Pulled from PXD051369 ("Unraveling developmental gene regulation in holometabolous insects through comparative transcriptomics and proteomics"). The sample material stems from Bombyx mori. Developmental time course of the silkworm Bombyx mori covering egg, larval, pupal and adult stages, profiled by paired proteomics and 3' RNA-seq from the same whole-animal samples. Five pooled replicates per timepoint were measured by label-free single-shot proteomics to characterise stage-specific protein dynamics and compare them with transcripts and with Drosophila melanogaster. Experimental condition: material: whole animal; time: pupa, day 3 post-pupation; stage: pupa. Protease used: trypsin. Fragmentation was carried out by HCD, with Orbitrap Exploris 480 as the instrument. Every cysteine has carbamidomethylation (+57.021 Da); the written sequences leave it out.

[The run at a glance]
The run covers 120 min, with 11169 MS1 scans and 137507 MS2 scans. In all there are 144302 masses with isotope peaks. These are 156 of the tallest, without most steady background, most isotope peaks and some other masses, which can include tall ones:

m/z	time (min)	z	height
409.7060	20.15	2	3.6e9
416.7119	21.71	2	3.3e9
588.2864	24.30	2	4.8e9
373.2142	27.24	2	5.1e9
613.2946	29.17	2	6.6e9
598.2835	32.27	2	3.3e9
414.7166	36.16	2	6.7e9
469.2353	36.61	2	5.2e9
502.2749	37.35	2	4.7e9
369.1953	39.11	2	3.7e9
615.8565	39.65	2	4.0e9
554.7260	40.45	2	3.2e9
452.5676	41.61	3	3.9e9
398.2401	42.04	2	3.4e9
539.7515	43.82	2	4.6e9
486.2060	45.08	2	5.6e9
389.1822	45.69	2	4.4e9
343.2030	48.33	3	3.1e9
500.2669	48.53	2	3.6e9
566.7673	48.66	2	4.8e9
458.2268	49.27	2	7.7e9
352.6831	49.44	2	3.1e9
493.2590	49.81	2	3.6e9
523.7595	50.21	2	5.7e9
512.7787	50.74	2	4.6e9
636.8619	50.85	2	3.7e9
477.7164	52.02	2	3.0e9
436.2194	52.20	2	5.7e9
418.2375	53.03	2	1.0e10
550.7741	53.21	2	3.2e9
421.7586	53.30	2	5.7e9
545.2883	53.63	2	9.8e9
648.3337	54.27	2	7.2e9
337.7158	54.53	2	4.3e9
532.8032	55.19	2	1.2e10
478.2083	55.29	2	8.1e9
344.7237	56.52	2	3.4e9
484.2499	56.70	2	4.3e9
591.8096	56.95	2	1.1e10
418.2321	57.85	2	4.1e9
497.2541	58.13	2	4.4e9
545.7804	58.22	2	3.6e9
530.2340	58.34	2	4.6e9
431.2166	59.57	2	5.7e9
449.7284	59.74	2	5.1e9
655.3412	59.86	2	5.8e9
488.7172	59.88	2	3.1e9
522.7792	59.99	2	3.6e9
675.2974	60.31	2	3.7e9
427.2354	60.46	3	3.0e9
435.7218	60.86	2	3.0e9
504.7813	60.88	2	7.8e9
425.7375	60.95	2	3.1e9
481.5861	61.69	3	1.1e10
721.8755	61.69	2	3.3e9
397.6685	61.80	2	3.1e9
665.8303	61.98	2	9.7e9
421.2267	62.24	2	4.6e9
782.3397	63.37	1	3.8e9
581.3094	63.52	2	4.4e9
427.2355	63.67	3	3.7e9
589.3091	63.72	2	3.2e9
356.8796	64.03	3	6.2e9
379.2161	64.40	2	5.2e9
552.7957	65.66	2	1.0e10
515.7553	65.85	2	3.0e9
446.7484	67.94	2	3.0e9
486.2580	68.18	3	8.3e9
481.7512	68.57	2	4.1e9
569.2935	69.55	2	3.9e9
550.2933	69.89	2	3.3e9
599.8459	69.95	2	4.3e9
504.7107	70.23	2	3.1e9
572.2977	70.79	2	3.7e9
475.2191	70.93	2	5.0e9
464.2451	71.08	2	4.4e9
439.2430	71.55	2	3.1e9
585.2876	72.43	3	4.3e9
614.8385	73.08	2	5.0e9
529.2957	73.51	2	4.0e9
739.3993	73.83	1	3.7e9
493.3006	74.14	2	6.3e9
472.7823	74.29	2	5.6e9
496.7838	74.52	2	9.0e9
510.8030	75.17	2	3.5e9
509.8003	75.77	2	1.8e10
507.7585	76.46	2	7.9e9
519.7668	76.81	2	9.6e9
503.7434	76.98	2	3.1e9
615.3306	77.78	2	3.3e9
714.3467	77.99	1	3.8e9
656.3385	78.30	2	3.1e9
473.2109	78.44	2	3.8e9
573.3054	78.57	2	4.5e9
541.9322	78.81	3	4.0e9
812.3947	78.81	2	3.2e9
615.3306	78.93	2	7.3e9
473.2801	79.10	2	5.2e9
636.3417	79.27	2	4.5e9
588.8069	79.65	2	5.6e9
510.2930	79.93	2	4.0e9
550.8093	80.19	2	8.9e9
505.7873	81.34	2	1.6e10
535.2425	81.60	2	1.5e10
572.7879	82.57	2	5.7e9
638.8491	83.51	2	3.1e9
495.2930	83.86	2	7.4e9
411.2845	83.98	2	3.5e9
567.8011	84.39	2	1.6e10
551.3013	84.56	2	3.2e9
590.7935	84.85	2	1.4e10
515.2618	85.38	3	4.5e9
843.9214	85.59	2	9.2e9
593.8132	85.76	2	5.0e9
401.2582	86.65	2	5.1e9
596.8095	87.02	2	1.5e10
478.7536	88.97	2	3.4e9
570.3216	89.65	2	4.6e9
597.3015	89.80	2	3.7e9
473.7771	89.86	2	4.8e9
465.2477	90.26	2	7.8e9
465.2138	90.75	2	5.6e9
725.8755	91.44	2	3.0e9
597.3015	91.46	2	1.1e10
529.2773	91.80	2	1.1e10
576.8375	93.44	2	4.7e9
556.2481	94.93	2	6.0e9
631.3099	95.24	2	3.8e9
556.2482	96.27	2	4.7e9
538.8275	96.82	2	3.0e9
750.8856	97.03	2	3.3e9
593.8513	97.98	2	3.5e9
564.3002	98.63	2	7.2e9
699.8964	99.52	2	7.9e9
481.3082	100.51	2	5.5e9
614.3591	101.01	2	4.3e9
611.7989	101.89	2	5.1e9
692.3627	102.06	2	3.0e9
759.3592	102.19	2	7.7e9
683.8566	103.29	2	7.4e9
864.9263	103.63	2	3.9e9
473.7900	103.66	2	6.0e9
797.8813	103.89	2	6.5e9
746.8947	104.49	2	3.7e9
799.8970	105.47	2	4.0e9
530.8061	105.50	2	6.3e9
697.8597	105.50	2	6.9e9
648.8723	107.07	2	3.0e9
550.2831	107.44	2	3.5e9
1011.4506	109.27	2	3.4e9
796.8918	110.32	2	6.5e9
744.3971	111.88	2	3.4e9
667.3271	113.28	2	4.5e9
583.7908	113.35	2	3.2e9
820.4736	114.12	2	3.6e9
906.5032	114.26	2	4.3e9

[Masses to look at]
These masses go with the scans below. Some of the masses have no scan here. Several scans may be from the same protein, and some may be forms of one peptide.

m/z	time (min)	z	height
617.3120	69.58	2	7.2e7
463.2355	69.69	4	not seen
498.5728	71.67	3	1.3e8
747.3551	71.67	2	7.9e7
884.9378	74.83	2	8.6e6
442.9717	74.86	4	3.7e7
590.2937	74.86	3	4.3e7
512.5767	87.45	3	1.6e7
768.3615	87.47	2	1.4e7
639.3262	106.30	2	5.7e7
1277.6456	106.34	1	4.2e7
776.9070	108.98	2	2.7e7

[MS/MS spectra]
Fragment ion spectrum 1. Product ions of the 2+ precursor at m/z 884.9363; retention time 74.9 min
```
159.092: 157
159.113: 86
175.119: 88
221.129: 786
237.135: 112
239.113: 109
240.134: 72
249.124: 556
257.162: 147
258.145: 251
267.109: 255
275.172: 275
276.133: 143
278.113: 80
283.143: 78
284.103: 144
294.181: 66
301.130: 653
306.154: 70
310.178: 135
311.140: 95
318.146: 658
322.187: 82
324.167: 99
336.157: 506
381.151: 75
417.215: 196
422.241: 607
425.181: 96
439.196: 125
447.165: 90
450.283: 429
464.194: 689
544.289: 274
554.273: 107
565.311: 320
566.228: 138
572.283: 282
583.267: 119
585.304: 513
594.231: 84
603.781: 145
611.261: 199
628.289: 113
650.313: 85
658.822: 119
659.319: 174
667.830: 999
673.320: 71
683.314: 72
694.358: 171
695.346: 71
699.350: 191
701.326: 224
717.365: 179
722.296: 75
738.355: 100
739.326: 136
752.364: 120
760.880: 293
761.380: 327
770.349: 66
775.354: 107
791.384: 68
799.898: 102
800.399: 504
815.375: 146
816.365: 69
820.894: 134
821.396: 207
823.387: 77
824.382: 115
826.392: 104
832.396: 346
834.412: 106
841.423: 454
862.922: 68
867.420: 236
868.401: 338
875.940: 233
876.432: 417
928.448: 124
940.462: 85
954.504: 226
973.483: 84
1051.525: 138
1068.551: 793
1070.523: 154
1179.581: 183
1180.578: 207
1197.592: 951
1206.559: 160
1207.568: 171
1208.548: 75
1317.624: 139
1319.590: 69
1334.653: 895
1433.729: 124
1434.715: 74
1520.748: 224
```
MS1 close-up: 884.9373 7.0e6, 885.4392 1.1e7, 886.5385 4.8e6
Peak labels:
294.181 y2 +FK
450.283 y3 +R
565.311 y4 +D
694.358 y5 +E
841.423 y6 +F
954.504 y7 +L
1068.551 y8 +N
1197.592 y9 +E
1334.653 y10 +H
667.830 y10(2+)
1433.729 y11 +V
717.365 y11(2+)
1520.748 y12 +S
760.880 y12(2+)
834.412 y13(2+) +F
249.124 b2 +TF
336.157 b3 +S
572.283 b5 +VH
701.326 b6 +E
815.375 b7 +N
928.448 b8 +L
1319.590 b11 +FED
738.355 b12(2+) +R
1051.525 y8-NH3
1179.581 y9-H2O
1180.578 y9-NH3
1317.624 y10-NH3
658.822 y10-H2O(2+)
659.319 y10-NH3(2+)
752.364 y12-NH3(2+)
318.146 b3-H2O
417.215 b4-H2O
554.273 b5-H2O
683.314 b6-H2O
221.129 a2
544.289 a5
875.940 p-H2O(2+)
876.432 p-NH3(2+)
237.135 internal VH
239.113 internal HE-CO
267.109 internal HE
306.154 internal SVH-H2O
324.167 internal SVH
381.151 internal HEN
761.380 y12(2+) 13C
Sequence: TFSVHENLFEDRFK (confidence 99%)

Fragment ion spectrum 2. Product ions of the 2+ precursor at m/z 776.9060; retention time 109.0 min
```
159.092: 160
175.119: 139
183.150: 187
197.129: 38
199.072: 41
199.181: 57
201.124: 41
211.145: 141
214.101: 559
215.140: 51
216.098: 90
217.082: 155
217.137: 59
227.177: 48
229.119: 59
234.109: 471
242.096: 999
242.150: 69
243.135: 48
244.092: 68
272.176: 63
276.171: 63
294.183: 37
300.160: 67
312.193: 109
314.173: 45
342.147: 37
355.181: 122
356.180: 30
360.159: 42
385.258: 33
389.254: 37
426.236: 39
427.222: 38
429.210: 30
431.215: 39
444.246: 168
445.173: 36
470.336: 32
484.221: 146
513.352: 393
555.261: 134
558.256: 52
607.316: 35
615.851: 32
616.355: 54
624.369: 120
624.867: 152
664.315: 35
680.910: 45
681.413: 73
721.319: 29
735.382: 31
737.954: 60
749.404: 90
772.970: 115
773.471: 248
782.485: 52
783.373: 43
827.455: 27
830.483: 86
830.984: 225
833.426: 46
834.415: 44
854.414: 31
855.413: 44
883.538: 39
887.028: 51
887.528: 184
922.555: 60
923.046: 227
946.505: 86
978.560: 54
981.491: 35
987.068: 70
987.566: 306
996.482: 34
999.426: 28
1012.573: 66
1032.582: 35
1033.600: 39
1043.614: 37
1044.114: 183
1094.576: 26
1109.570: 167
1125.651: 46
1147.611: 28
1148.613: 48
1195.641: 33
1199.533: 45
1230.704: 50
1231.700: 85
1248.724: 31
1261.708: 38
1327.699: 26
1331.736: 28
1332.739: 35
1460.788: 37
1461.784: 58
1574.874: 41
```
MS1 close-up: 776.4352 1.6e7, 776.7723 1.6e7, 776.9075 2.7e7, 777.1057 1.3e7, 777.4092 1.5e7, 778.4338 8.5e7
Peak labels:
234.109 y2 +TN
444.246 y4 +PI
607.316 y5 +Y
276.171 b2 +FK
389.254 b3 +I
833.426 b6 +WEE
946.505 b7 +L
1109.570 b8 +Y
216.098 y2-H2O
217.082 y2-NH3
426.236 y4-H2O
427.222 y4-NH3
159.092 imm W
Sequence: FKIWEELYPITN (confidence 99%)

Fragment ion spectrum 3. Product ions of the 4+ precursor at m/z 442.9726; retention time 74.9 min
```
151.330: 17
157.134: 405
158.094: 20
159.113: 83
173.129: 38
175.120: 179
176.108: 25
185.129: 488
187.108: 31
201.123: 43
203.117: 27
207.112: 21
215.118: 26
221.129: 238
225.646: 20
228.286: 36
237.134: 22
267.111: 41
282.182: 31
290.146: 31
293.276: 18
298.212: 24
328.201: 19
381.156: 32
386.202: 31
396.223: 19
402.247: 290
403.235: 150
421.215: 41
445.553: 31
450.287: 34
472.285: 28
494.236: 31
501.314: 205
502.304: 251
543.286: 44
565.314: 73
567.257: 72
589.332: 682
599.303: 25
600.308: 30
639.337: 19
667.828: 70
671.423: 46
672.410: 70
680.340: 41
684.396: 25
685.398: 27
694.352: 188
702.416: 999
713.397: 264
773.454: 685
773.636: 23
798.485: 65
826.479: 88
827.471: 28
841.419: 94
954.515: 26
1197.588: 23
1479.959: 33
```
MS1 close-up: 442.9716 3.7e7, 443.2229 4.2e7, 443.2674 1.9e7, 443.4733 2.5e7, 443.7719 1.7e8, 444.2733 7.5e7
Same neutral mass as scan 1, at another charge and at about the same time. Shared peaks include scan 1's y3, y4, y5, y6, y7, y9 and y10(2+).
Peak labels:
450.287 y3 +RFK
225.646 y3(2+)
565.314 y4 +D
694.352 y5 +E
841.419 y6 +F
421.215 y6(2+)
954.515 y7 +L
1197.588 y9 +EN
599.303 y9(2+)
667.828 y10(2+) +H
445.553 y10(3+)
221.129 a2
Sequence: TFSVHENLFEDRFK (confidence 90%)

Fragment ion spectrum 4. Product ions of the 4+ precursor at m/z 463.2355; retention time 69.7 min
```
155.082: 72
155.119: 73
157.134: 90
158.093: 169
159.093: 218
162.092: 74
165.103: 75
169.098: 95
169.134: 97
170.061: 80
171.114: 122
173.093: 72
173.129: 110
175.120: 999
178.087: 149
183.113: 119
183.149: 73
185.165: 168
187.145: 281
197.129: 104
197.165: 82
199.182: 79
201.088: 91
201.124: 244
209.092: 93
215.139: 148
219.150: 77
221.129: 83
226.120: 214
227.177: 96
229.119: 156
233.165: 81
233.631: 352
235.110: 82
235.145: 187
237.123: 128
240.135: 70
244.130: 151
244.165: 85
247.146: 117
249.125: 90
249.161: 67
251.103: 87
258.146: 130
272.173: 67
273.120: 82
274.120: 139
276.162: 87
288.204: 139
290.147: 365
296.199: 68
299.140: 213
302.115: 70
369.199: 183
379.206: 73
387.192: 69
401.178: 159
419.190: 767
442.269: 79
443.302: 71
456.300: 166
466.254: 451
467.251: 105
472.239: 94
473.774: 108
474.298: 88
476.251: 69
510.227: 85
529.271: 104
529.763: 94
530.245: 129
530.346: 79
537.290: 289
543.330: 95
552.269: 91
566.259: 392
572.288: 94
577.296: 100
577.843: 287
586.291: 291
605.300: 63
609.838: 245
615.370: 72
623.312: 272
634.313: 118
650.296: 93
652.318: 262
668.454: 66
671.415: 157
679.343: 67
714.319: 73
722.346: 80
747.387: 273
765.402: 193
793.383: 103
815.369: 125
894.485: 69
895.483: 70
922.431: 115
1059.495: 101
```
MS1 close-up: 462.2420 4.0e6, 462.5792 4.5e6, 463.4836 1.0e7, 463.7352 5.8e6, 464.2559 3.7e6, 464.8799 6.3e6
Peak labels:
175.120 y1 +R
290.147 y2 +D
419.190 y3 +E
566.259 y4 +F
679.343 y5 +L
793.383 y6 +N
922.431 y7 +E
1059.495 y8 +H
530.245 y8(2+)
229.119 b2 +ID
529.271 b9(2+)
586.291 b10(2+) +N
158.093 y1-NH3
273.120 y2-NH3
401.178 y3-H2O
201.124 a2
Sequence: IDKTFSVHENLFEDR (confidence 90%)

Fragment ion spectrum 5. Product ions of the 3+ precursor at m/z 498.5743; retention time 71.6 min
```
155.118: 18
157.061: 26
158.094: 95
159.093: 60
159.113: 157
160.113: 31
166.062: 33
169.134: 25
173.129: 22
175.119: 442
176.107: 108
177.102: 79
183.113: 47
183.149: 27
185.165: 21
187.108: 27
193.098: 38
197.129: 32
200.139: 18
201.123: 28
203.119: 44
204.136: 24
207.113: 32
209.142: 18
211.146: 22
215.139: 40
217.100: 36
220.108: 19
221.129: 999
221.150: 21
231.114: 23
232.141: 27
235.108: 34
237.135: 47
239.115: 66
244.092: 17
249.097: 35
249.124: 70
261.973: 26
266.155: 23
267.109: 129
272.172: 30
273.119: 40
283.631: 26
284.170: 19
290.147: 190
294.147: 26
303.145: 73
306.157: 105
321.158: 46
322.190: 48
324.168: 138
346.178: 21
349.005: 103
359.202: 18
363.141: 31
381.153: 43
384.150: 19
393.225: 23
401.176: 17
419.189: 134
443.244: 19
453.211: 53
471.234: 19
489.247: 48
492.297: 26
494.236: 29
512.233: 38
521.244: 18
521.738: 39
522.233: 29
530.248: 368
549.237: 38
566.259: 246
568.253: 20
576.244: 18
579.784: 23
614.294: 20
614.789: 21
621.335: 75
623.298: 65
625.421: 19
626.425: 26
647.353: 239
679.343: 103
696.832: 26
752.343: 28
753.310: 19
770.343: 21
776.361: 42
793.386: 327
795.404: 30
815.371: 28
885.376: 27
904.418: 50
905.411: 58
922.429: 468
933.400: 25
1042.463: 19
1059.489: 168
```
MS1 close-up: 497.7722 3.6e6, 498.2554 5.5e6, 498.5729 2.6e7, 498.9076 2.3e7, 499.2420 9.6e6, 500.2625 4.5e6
Compared with scan 1, this peptide measures about 275.16 Da lighter. Recurring here: that scan's b2 and b7. Moved by the same mass: scan 1's y4 to 290.147 (y2 here), y6 to 566.259 (y4 here), y7 to 679.343 (y5 here), y8 to 793.386 (y6 here), y9 to 922.429 (y7 here).
Peak labels:
175.119 y1 +R
290.147 y2 +D
419.189 y3 +E
566.259 y4 +F
283.631 y4(2+)
679.343 y5 +L
793.386 y6 +N
922.429 y7 +E
1059.489 y8 +H
530.248 y8(2+)
579.784 y9(2+) +V
623.298 y10(2+) +S
696.832 y11(2+) +F
249.124 b2 +TF
815.371 b7
158.094 y1-NH3
273.119 y2-NH3
401.176 y3-H2O
549.237 y4-NH3
776.361 y6-NH3
904.418 y7-H2O
905.411 y7-NH3
1042.463 y8-NH3
521.244 y8-H2O(2+)
521.738 y8-NH3(2+)
614.294 y10-H2O(2+)
614.789 y10-NH3(2+)
231.114 b2-H2O
221.129 a2
159.113 internal SV-CO
187.108 internal SV
207.113 internal FS-CO
209.142 internal VH-CO
217.100 internal FS-H2O
235.108 internal FS
237.135 internal VH
239.115 internal HE-CO
244.092 internal EN
249.097 internal HE-H2O
267.109 internal HE
306.157 internal SVH-H2O
324.168 internal SVH
363.141 internal HEN-H2O
381.153 internal HEN
453.211 internal SVHE
471.234 internal FSVH
494.236 internal HENL
Sequence: TFSVHENLFEDR (confidence 99%)

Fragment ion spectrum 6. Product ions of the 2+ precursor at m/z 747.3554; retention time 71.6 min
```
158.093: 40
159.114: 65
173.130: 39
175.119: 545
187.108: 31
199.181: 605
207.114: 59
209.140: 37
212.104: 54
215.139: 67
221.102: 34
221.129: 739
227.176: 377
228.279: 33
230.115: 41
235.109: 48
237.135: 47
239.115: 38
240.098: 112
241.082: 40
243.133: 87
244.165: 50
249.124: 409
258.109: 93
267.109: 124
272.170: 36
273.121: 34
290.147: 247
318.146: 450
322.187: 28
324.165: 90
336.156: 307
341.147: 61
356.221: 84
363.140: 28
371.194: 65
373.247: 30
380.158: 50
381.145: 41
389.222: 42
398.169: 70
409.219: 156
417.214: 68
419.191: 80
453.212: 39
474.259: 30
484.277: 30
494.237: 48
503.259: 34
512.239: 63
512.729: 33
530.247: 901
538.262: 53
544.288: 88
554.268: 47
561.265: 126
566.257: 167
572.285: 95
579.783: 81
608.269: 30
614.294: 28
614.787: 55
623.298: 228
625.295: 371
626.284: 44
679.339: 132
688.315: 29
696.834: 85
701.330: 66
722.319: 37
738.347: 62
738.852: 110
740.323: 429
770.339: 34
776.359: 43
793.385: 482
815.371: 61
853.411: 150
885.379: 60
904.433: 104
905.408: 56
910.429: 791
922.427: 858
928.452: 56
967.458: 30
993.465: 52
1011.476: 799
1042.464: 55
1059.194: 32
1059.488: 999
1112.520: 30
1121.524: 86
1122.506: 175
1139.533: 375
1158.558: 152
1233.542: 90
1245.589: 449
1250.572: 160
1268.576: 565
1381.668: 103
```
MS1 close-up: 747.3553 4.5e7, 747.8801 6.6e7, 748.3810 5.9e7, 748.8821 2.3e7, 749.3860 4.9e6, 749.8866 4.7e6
The same neutral mass as scan 5, at another charge and at about the same time. Shared peaks include scan 5's y5, y6, y7, y8, y8(2+), y9(2+), y10(2+) and y11(2+).
Peak labels:
175.119 y1 +R
290.147 y2 +D
419.191 y3 +E
566.257 y4 +F
679.339 y5 +L
793.385 y6 +N
922.427 y7 +E
1059.488 y8 +H
530.247 y8(2+)
1158.558 y9 +V
579.783 y9(2+)
1245.589 y10 +S
623.298 y10(2+)
696.834 y11(2+) +F
249.124 b2 +TF
336.156 b3 +S
572.285 b5 +VH
701.330 b6 +E
815.371 b7 +N
928.452 b8 +L
538.262 b9(2+) +F
158.093 y1-NH3
273.121 y2-NH3
776.359 y6-NH3
905.408 y7-NH3
1042.464 y8-NH3
614.294 y10-H2O(2+)
614.787 y10-NH3(2+)
688.315 y11-NH3(2+)
318.146 b3-H2O
417.214 b4-H2O
554.268 b5-H2O
221.129 a2
544.288 a5
738.347 p-H2O(2+)
159.114 internal SV-CO
187.108 internal SV
207.114 internal FS-CO
209.140 internal VH-CO
235.109 internal FS
237.135 internal VH
239.115 internal HE-CO
267.109 internal HE
324.165 internal SVH
453.212 internal SVHE
494.237 internal HENL
738.852 p-H2O(2+) 13C
Sequence: TFSVHENLFEDR (confidence 99%)
Probable co-eluting peptide: ILEQTGLDSESFR, 2+, precursor 747.88. Ions: b2 227.176, y2 322.187, b3 356.221, y3 409.219, b4 484.277, y5 625.295, y6 740.323, y7 853.411, y8 910.429, y9 1011.476, y10 1139.533, y11 1268.576, y12 1381.668

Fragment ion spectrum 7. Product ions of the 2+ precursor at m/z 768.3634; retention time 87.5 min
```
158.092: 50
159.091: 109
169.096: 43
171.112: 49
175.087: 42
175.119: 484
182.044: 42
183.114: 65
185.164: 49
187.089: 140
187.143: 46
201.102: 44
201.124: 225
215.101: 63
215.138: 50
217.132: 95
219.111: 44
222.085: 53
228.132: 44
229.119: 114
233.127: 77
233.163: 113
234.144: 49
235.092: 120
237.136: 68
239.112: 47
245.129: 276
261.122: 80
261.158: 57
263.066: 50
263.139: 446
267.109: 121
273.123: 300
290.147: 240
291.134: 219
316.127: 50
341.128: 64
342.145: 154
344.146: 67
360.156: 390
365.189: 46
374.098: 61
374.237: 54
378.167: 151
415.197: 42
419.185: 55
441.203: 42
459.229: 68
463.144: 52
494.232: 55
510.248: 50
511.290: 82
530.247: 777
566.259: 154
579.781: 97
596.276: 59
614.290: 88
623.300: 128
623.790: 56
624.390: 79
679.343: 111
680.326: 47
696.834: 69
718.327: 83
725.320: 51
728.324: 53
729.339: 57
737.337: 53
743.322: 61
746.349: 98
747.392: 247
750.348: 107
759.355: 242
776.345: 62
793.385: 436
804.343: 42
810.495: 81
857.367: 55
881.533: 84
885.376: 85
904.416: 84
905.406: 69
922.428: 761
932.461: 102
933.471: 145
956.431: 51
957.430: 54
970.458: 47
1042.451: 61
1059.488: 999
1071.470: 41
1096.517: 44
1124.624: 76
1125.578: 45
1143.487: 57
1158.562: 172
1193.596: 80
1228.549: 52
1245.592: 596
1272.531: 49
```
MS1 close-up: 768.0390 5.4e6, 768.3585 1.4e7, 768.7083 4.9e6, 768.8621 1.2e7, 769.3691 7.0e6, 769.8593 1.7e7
Compared with scan 5, this peptide measures about 42.01 Da heavier. Recurring here: scan 5's y5, y6, y7, y8, y8(2+), y9(2+), y10(2+) and y11(2+). Shifted by that mass: scan 5's b2 to 291.134.
Peak labels:
175.119 y1 +R
290.147 y2 +D
419.185 y3 +E
566.259 y4 +F
679.343 y5 +L
793.385 y6 +N
922.428 y7 +E
1059.488 y8 +H
530.247 y8(2+)
1158.562 y9 +V
579.781 y9(2+)
1245.592 y10 +S
623.300 y10(2+)
696.834 y11(2+) +F
291.134 b2 +[+42.0106]-TF
378.167 b3 +S
614.290 b5 +VH
970.458 b8 +ENL
623.790 b10(2+) +FE
158.092 y1-NH3
904.416 y7-H2O
905.406 y7-NH3
1042.451 y8-NH3
273.123 b2-H2O
360.156 b3-H2O
459.229 b4-H2O
596.276 b5-H2O
725.320 b6-H2O
263.139 a2
759.355 p-H2O(2+)
233.163 internal LF-CO
237.136 internal VH
239.112 internal HE-CO
261.158 internal LF
267.109 internal HE
Sequence: [+42.0106]-TFSVHENLFEDR (confidence 85%)

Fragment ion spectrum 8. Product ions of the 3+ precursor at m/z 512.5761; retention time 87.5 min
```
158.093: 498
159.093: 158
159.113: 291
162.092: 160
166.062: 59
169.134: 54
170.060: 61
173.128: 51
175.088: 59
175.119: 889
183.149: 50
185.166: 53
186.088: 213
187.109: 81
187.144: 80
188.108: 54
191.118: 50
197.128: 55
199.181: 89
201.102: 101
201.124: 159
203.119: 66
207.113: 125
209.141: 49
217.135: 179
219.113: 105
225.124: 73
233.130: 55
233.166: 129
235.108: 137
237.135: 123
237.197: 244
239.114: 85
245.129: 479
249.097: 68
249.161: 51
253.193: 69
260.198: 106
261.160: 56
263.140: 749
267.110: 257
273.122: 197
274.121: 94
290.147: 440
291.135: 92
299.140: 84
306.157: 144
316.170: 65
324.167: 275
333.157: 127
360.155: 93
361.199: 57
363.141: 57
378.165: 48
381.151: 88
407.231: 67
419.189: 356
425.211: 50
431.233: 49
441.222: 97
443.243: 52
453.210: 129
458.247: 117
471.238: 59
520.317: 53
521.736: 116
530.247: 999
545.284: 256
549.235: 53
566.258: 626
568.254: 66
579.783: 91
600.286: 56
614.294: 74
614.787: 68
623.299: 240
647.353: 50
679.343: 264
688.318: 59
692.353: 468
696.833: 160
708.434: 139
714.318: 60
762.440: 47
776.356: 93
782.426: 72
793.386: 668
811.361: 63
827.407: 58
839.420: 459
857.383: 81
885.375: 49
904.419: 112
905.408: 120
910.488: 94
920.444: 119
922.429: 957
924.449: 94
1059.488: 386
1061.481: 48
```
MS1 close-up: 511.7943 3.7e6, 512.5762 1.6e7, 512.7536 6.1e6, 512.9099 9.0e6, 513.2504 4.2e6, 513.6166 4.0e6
Same neutral mass as scan 7, at another charge and at about the same time. The peaks in common include that scan's y5, y6, y7, y8, y8(2+), y9(2+), y10(2+) and y11(2+).
Peak labels:
175.119 y1 +R
290.147 y2 +D
419.189 y3 +E
566.258 y4 +F
679.343 y5 +L
793.386 y6 +N
922.429 y7 +E
1059.488 y8 +H
530.247 y8(2+)
579.783 y9(2+) +V
623.299 y10(2+) +S
696.833 y11(2+) +F
291.135 b2 +[+42.0106]-TF
378.165 b3 +S
614.294 b5 +VH
857.383 b7 +EN
158.093 y1-NH3
549.235 y4-NH3
776.356 y6-NH3
904.419 y7-H2O
905.408 y7-NH3
453.210 y7-NH3(2+)
521.736 y8-NH3(2+)
688.318 y11-NH3(2+)
273.122 b2-H2O
360.155 b3-H2O
614.787 b10-H2O(2+)
263.140 a2
159.113 internal SV-CO
187.109 internal SV
207.113 internal FS-CO
209.141 internal VH-CO
233.166 internal LF-CO
235.108 internal FS
237.135 internal VH
239.114 internal HE-CO
249.097 internal HE-H2O
261.160 internal LF
267.110 internal HE
306.157 internal SVH-H2O
324.167 internal SVH
363.141 internal HEN-H2O
381.151 internal HEN
471.238 internal FSVH
Sequence: [+42.0106]-TFSVHENLFEDR (confidence 90%)

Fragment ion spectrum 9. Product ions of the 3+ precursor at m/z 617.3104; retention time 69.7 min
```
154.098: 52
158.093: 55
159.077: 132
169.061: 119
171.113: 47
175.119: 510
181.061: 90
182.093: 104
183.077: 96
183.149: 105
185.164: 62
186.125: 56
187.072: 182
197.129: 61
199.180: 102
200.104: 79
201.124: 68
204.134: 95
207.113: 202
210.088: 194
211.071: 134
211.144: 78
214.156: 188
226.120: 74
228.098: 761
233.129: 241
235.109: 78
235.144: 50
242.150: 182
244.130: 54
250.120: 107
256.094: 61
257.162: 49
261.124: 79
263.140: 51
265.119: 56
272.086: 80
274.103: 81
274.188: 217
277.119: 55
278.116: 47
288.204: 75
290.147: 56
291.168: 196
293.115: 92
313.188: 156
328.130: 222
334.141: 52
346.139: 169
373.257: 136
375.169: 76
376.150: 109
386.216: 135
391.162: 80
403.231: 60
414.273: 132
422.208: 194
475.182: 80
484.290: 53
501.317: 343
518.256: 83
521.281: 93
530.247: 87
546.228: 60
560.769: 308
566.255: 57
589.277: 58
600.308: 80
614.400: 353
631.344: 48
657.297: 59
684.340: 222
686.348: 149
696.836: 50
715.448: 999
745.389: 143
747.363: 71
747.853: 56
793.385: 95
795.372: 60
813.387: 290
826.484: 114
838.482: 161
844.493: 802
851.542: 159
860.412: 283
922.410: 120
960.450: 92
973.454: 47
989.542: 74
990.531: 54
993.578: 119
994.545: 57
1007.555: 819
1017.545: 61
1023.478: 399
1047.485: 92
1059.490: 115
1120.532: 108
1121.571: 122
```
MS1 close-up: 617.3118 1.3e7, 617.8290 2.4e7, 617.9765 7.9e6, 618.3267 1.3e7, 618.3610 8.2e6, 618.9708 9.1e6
The same neutral mass as scan 4, at another charge and at about the same time. Shared peaks include scan 4's y1, y2, y4, y6, y8 and y8(2+).
Peak labels:
175.119 y1 +R
290.147 y2 +D
566.255 y4 +FE
793.385 y6 +NL
1059.490 y8 +HE
530.247 y8(2+)
696.836 y11(2+) +FSV
747.363 y12(2+) +T
158.093 y1-NH3
860.412 y14-NH3(2+)
201.124 a2
Sequence: IDKTFSVHENLFEDR (confidence 90%)
Probable co-eluting peptide: LPYDNLDEVR, 2+, precursor 617.31. Ions: b2 211.144, y2 274.188, y3 403.231, y4 518.256, y5 631.344, y6 745.389, y8 1023.478, y9 1120.532

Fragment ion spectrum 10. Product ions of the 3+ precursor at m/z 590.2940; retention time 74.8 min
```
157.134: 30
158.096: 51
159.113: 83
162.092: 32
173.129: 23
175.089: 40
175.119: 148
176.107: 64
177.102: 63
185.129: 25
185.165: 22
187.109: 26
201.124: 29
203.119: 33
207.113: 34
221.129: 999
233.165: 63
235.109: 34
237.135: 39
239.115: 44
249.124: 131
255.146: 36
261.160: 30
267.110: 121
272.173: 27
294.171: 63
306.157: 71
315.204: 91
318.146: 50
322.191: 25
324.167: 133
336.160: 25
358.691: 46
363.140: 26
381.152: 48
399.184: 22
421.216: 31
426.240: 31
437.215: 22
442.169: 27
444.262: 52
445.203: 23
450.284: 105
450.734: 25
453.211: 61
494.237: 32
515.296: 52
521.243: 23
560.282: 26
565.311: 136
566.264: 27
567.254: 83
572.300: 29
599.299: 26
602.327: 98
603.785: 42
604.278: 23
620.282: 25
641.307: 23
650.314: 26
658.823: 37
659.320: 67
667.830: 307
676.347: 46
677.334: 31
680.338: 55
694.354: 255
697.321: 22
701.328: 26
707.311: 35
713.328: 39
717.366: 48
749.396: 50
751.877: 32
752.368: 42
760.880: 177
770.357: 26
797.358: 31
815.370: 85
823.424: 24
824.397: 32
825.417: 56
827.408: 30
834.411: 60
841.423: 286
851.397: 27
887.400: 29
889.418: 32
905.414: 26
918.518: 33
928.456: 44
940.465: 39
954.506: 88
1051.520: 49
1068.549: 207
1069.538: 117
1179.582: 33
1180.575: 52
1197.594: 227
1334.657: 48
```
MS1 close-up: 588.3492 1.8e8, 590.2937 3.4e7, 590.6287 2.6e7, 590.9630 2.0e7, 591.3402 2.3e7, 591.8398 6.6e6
The same neutral mass as scan 3, at another charge and at about the same time. Shared peaks include scan 3's y4, y5, y6, y6(2+), y7, y9, y9(2+) and y10(2+).
Peak labels:
450.284 y3 +RFK
565.311 y4 +D
694.354 y5 +E
841.423 y6 +F
421.216 y6(2+)
954.506 y7 +L
1068.549 y8 +N
1197.594 y9 +E
599.299 y9(2+)
1334.657 y10 +H
667.830 y10(2+)
717.366 y11(2+) +V
760.880 y12(2+) +S
834.411 y13(2+) +F
249.124 b2 +TF
336.160 b3 +S
701.328 b6 +VHE
815.370 b7 +N
928.456 b8 +L
676.347 y5-H2O
824.397 y6-NH3
1051.520 y8-NH3
1179.582 y9-H2O
1180.575 y9-NH3
658.823 y10-H2O(2+)
659.320 y10-NH3(2+)
751.877 y12-H2O(2+)
752.368 y12-NH3(2+)
825.417 y13-H2O(2+)
318.146 b3-H2O
797.358 b7-H2O
399.184 b7-H2O(2+)
221.129 a2
159.113 internal SV-CO
187.109 internal SV
207.113 internal FS-CO
233.165 internal LF-CO
235.109 internal FS
237.135 internal VH
239.115 internal HE-CO
261.160 internal LF
267.110 internal HE
306.157 internal SVH-H2O
324.167 internal SVH
363.140 internal HEN-H2O
381.152 internal HEN
453.211 internal SVHE
494.237 internal HENL
Sequence: TFSVHENLFEDRFK (confidence 99%)

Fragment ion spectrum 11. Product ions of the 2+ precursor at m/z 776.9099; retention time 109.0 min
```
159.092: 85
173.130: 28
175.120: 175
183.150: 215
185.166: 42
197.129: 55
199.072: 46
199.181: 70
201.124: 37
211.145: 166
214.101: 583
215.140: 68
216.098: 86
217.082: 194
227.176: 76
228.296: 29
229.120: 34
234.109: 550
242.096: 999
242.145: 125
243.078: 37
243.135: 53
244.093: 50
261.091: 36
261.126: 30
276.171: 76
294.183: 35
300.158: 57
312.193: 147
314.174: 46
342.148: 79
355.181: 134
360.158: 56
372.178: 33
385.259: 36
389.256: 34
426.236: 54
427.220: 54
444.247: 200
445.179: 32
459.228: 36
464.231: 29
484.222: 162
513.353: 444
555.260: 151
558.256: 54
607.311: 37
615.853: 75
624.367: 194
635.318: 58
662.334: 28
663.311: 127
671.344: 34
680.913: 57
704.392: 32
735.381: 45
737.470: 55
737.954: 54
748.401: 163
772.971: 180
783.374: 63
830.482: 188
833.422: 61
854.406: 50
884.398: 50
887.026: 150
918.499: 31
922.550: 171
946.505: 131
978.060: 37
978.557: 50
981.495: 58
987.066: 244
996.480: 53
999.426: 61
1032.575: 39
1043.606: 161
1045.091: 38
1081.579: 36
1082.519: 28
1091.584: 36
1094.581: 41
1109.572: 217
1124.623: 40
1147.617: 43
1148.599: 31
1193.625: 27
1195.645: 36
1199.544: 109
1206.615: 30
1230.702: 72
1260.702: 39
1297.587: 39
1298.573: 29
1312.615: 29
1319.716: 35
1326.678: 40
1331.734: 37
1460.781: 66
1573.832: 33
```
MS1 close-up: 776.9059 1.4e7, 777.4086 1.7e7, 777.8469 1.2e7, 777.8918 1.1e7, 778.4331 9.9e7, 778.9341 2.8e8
Same precursor as scan 2 and at about the same time. Recurring here: that scan's b2, b3, b6, b7, b8, y2, y4 and y5.
Peak labels:
234.109 y2 +TN
444.247 y4 +PI
607.311 y5 +Y
276.171 b2 +FK
389.256 b3 +I
833.422 b6 +WEE
946.505 b7 +L
1109.572 b8 +Y
1206.615 b9 +P
1319.716 b10 +I
216.098 y2-H2O
217.082 y2-NH3
426.236 y4-H2O
427.220 y4-NH3
1081.579 a8
159.092 imm W
Sequence: FKIWEELYPITN (confidence 99%)

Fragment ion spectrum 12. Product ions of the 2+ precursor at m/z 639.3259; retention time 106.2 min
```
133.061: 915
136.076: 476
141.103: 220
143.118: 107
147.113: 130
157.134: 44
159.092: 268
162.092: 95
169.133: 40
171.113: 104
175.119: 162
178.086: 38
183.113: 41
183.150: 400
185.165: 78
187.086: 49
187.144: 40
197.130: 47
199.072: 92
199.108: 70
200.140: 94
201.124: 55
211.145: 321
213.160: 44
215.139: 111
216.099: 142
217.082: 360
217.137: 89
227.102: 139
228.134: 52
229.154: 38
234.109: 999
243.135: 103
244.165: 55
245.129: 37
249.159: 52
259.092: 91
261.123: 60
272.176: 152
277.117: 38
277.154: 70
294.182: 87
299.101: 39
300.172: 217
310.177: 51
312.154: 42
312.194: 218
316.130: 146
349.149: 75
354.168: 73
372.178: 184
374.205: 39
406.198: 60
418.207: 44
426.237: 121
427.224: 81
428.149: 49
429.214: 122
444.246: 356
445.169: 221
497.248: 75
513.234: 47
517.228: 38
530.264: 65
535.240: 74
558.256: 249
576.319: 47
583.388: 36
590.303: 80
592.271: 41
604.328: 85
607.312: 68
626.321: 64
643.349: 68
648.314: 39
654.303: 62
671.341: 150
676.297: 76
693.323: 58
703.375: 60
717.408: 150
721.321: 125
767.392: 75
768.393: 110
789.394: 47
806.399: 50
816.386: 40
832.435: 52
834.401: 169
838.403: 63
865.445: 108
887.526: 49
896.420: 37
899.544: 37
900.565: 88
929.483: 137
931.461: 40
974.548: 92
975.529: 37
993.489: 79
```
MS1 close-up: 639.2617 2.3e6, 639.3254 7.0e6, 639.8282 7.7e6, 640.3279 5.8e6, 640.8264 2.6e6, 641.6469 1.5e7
Relative to scan 2, this peptide measures about 275.16 Da lighter. Recurring here: that scan's y2, y4 and y5. Shifted by that mass: scan 2's b6 to 558.256 (b4 here), b7 to 671.341 (b5 here), b8 to 834.401 (b6 here).
Peak labels:
133.061 y1 +N
234.109 y2 +T
444.246 y4 +PI
607.312 y5 +Y
300.172 b2 +IW
429.214 b3 +E
558.256 b4 +E
671.341 b5 +L
834.401 b6 +Y
931.461 b7 +P
216.099 y2-H2O
217.082 y2-NH3
426.237 y4-H2O
427.224 y4-NH3
703.375 y6-NH3
272.176 a2
530.264 a4
643.349 a5
183.150 internal PI-CO
187.144 internal IT-CO
197.130 internal IT-H2O
211.145 internal PI
215.139 internal IT
243.135 internal EL
249.159 internal LY-CO
259.092 internal EE
261.123 internal YP
277.154 internal LY
294.182 internal PIT-H2O
312.194 internal PIT
316.130 internal WE
354.168 internal EEL-H2O
372.178 internal EEL
374.205 internal LYP
406.198 internal ELY
535.240 internal EELY
136.076 imm Y
159.092 imm W
Sequence: IWEELYPITN (confidence 99%)

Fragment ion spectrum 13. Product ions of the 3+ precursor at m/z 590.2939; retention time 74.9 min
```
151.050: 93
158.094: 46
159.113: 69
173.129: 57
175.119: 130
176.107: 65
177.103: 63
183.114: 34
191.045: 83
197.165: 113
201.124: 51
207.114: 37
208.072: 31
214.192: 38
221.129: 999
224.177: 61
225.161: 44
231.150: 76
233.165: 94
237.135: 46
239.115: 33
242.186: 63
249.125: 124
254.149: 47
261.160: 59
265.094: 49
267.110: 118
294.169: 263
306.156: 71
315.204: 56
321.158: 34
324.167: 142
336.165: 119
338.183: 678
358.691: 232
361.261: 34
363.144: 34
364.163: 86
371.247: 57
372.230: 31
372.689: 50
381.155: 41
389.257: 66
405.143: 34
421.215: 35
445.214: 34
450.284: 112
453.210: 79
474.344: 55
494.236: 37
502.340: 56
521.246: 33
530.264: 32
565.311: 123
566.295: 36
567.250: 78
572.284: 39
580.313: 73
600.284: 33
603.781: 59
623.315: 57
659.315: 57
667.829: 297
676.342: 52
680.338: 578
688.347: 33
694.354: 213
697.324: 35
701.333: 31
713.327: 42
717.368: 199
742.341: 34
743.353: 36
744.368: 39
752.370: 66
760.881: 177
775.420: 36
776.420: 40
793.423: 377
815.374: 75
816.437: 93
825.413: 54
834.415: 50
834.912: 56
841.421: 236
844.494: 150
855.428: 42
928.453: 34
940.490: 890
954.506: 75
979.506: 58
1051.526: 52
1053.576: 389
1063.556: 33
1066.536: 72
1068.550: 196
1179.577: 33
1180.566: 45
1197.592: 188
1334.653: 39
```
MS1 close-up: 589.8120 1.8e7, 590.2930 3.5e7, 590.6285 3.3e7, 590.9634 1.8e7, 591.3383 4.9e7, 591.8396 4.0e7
Same precursor as scan 10 and at about the same time. Shared peaks include scan 10's y7, y8, y9, y10, y10(2+), y11(2+), y12(2+) and y13(2+).
Peak labels:
450.284 y3 +RFK
565.311 y4 +D
694.354 y5 +E
841.421 y6 +F
421.215 y6(2+)
954.506 y7 +L
1068.550 y8 +N
1197.592 y9 +E
1334.653 y10 +H
667.829 y10(2+)
717.368 y11(2+) +V
760.881 y12(2+) +S
834.415 y13(2+) +F
249.125 b2 +TF
572.284 b5 +SVH
701.333 b6 +E
815.374 b7 +N
928.453 b8 +L
676.342 y5-H2O
1051.526 y8-NH3
1179.577 y9-H2O
1180.566 y9-NH3
659.315 y10-NH3(2+)
752.370 y12-NH3(2+)
825.413 y13-H2O(2+)
221.129 a2
306.156 internal SVH-H2O
324.167 internal SVH
363.144 internal HEN-H2O
381.155 internal HEN
453.210 internal SVHE
494.236 internal HENL
834.912 y13(2+) 13C
Sequence: TFSVHENLFEDRFK (confidence 99%)

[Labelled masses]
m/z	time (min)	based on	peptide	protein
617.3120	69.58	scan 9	IDKTFSVHENLFEDR	Carboxylic ester hydrolase (B2ZDZ0)
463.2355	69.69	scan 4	IDKTFSVHENLFEDR	Carboxylic ester hydrolase (B2ZDZ0)
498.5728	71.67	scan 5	TFSVHENLFEDR	Carboxylic ester hydrolase (B2ZDZ0)
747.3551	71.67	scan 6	TFSVHENLFEDR	Carboxylic ester hydrolase (B2ZDZ0)
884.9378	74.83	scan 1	TFSVHENLFEDRFK	Carboxylic ester hydrolase (B2ZDZ0)
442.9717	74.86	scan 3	TFSVHENLFEDRFK	Carboxylic ester hydrolase (B2ZDZ0)
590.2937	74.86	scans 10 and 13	TFSVHENLFEDRFK	Carboxylic ester hydrolase (B2ZDZ0)
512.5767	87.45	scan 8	[+42.0106]-TFSVHENLFEDR	Carboxylic ester hydrolase (B2ZDZ0)
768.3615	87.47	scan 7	[+42.0106]-TFSVHENLFEDR	Carboxylic ester hydrolase (B2ZDZ0)
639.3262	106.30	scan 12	IWEELYPITN	Carboxylic ester hydrolase (B2ZDZ0)
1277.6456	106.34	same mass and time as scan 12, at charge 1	IWEELYPITN	Carboxylic ester hydrolase (B2ZDZ0)
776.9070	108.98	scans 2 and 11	FKIWEELYPITN	Carboxylic ester hydrolase (B2ZDZ0)

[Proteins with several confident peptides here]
- Scans 1, 2, 3, 4, 5, 6, 7, 8, 9, 10, 11, 12 and 13: 5 peptides of Carboxylic ester hydrolase (692374, B2ZDZ0). These scans cover residues 545-571 of its 571 residues.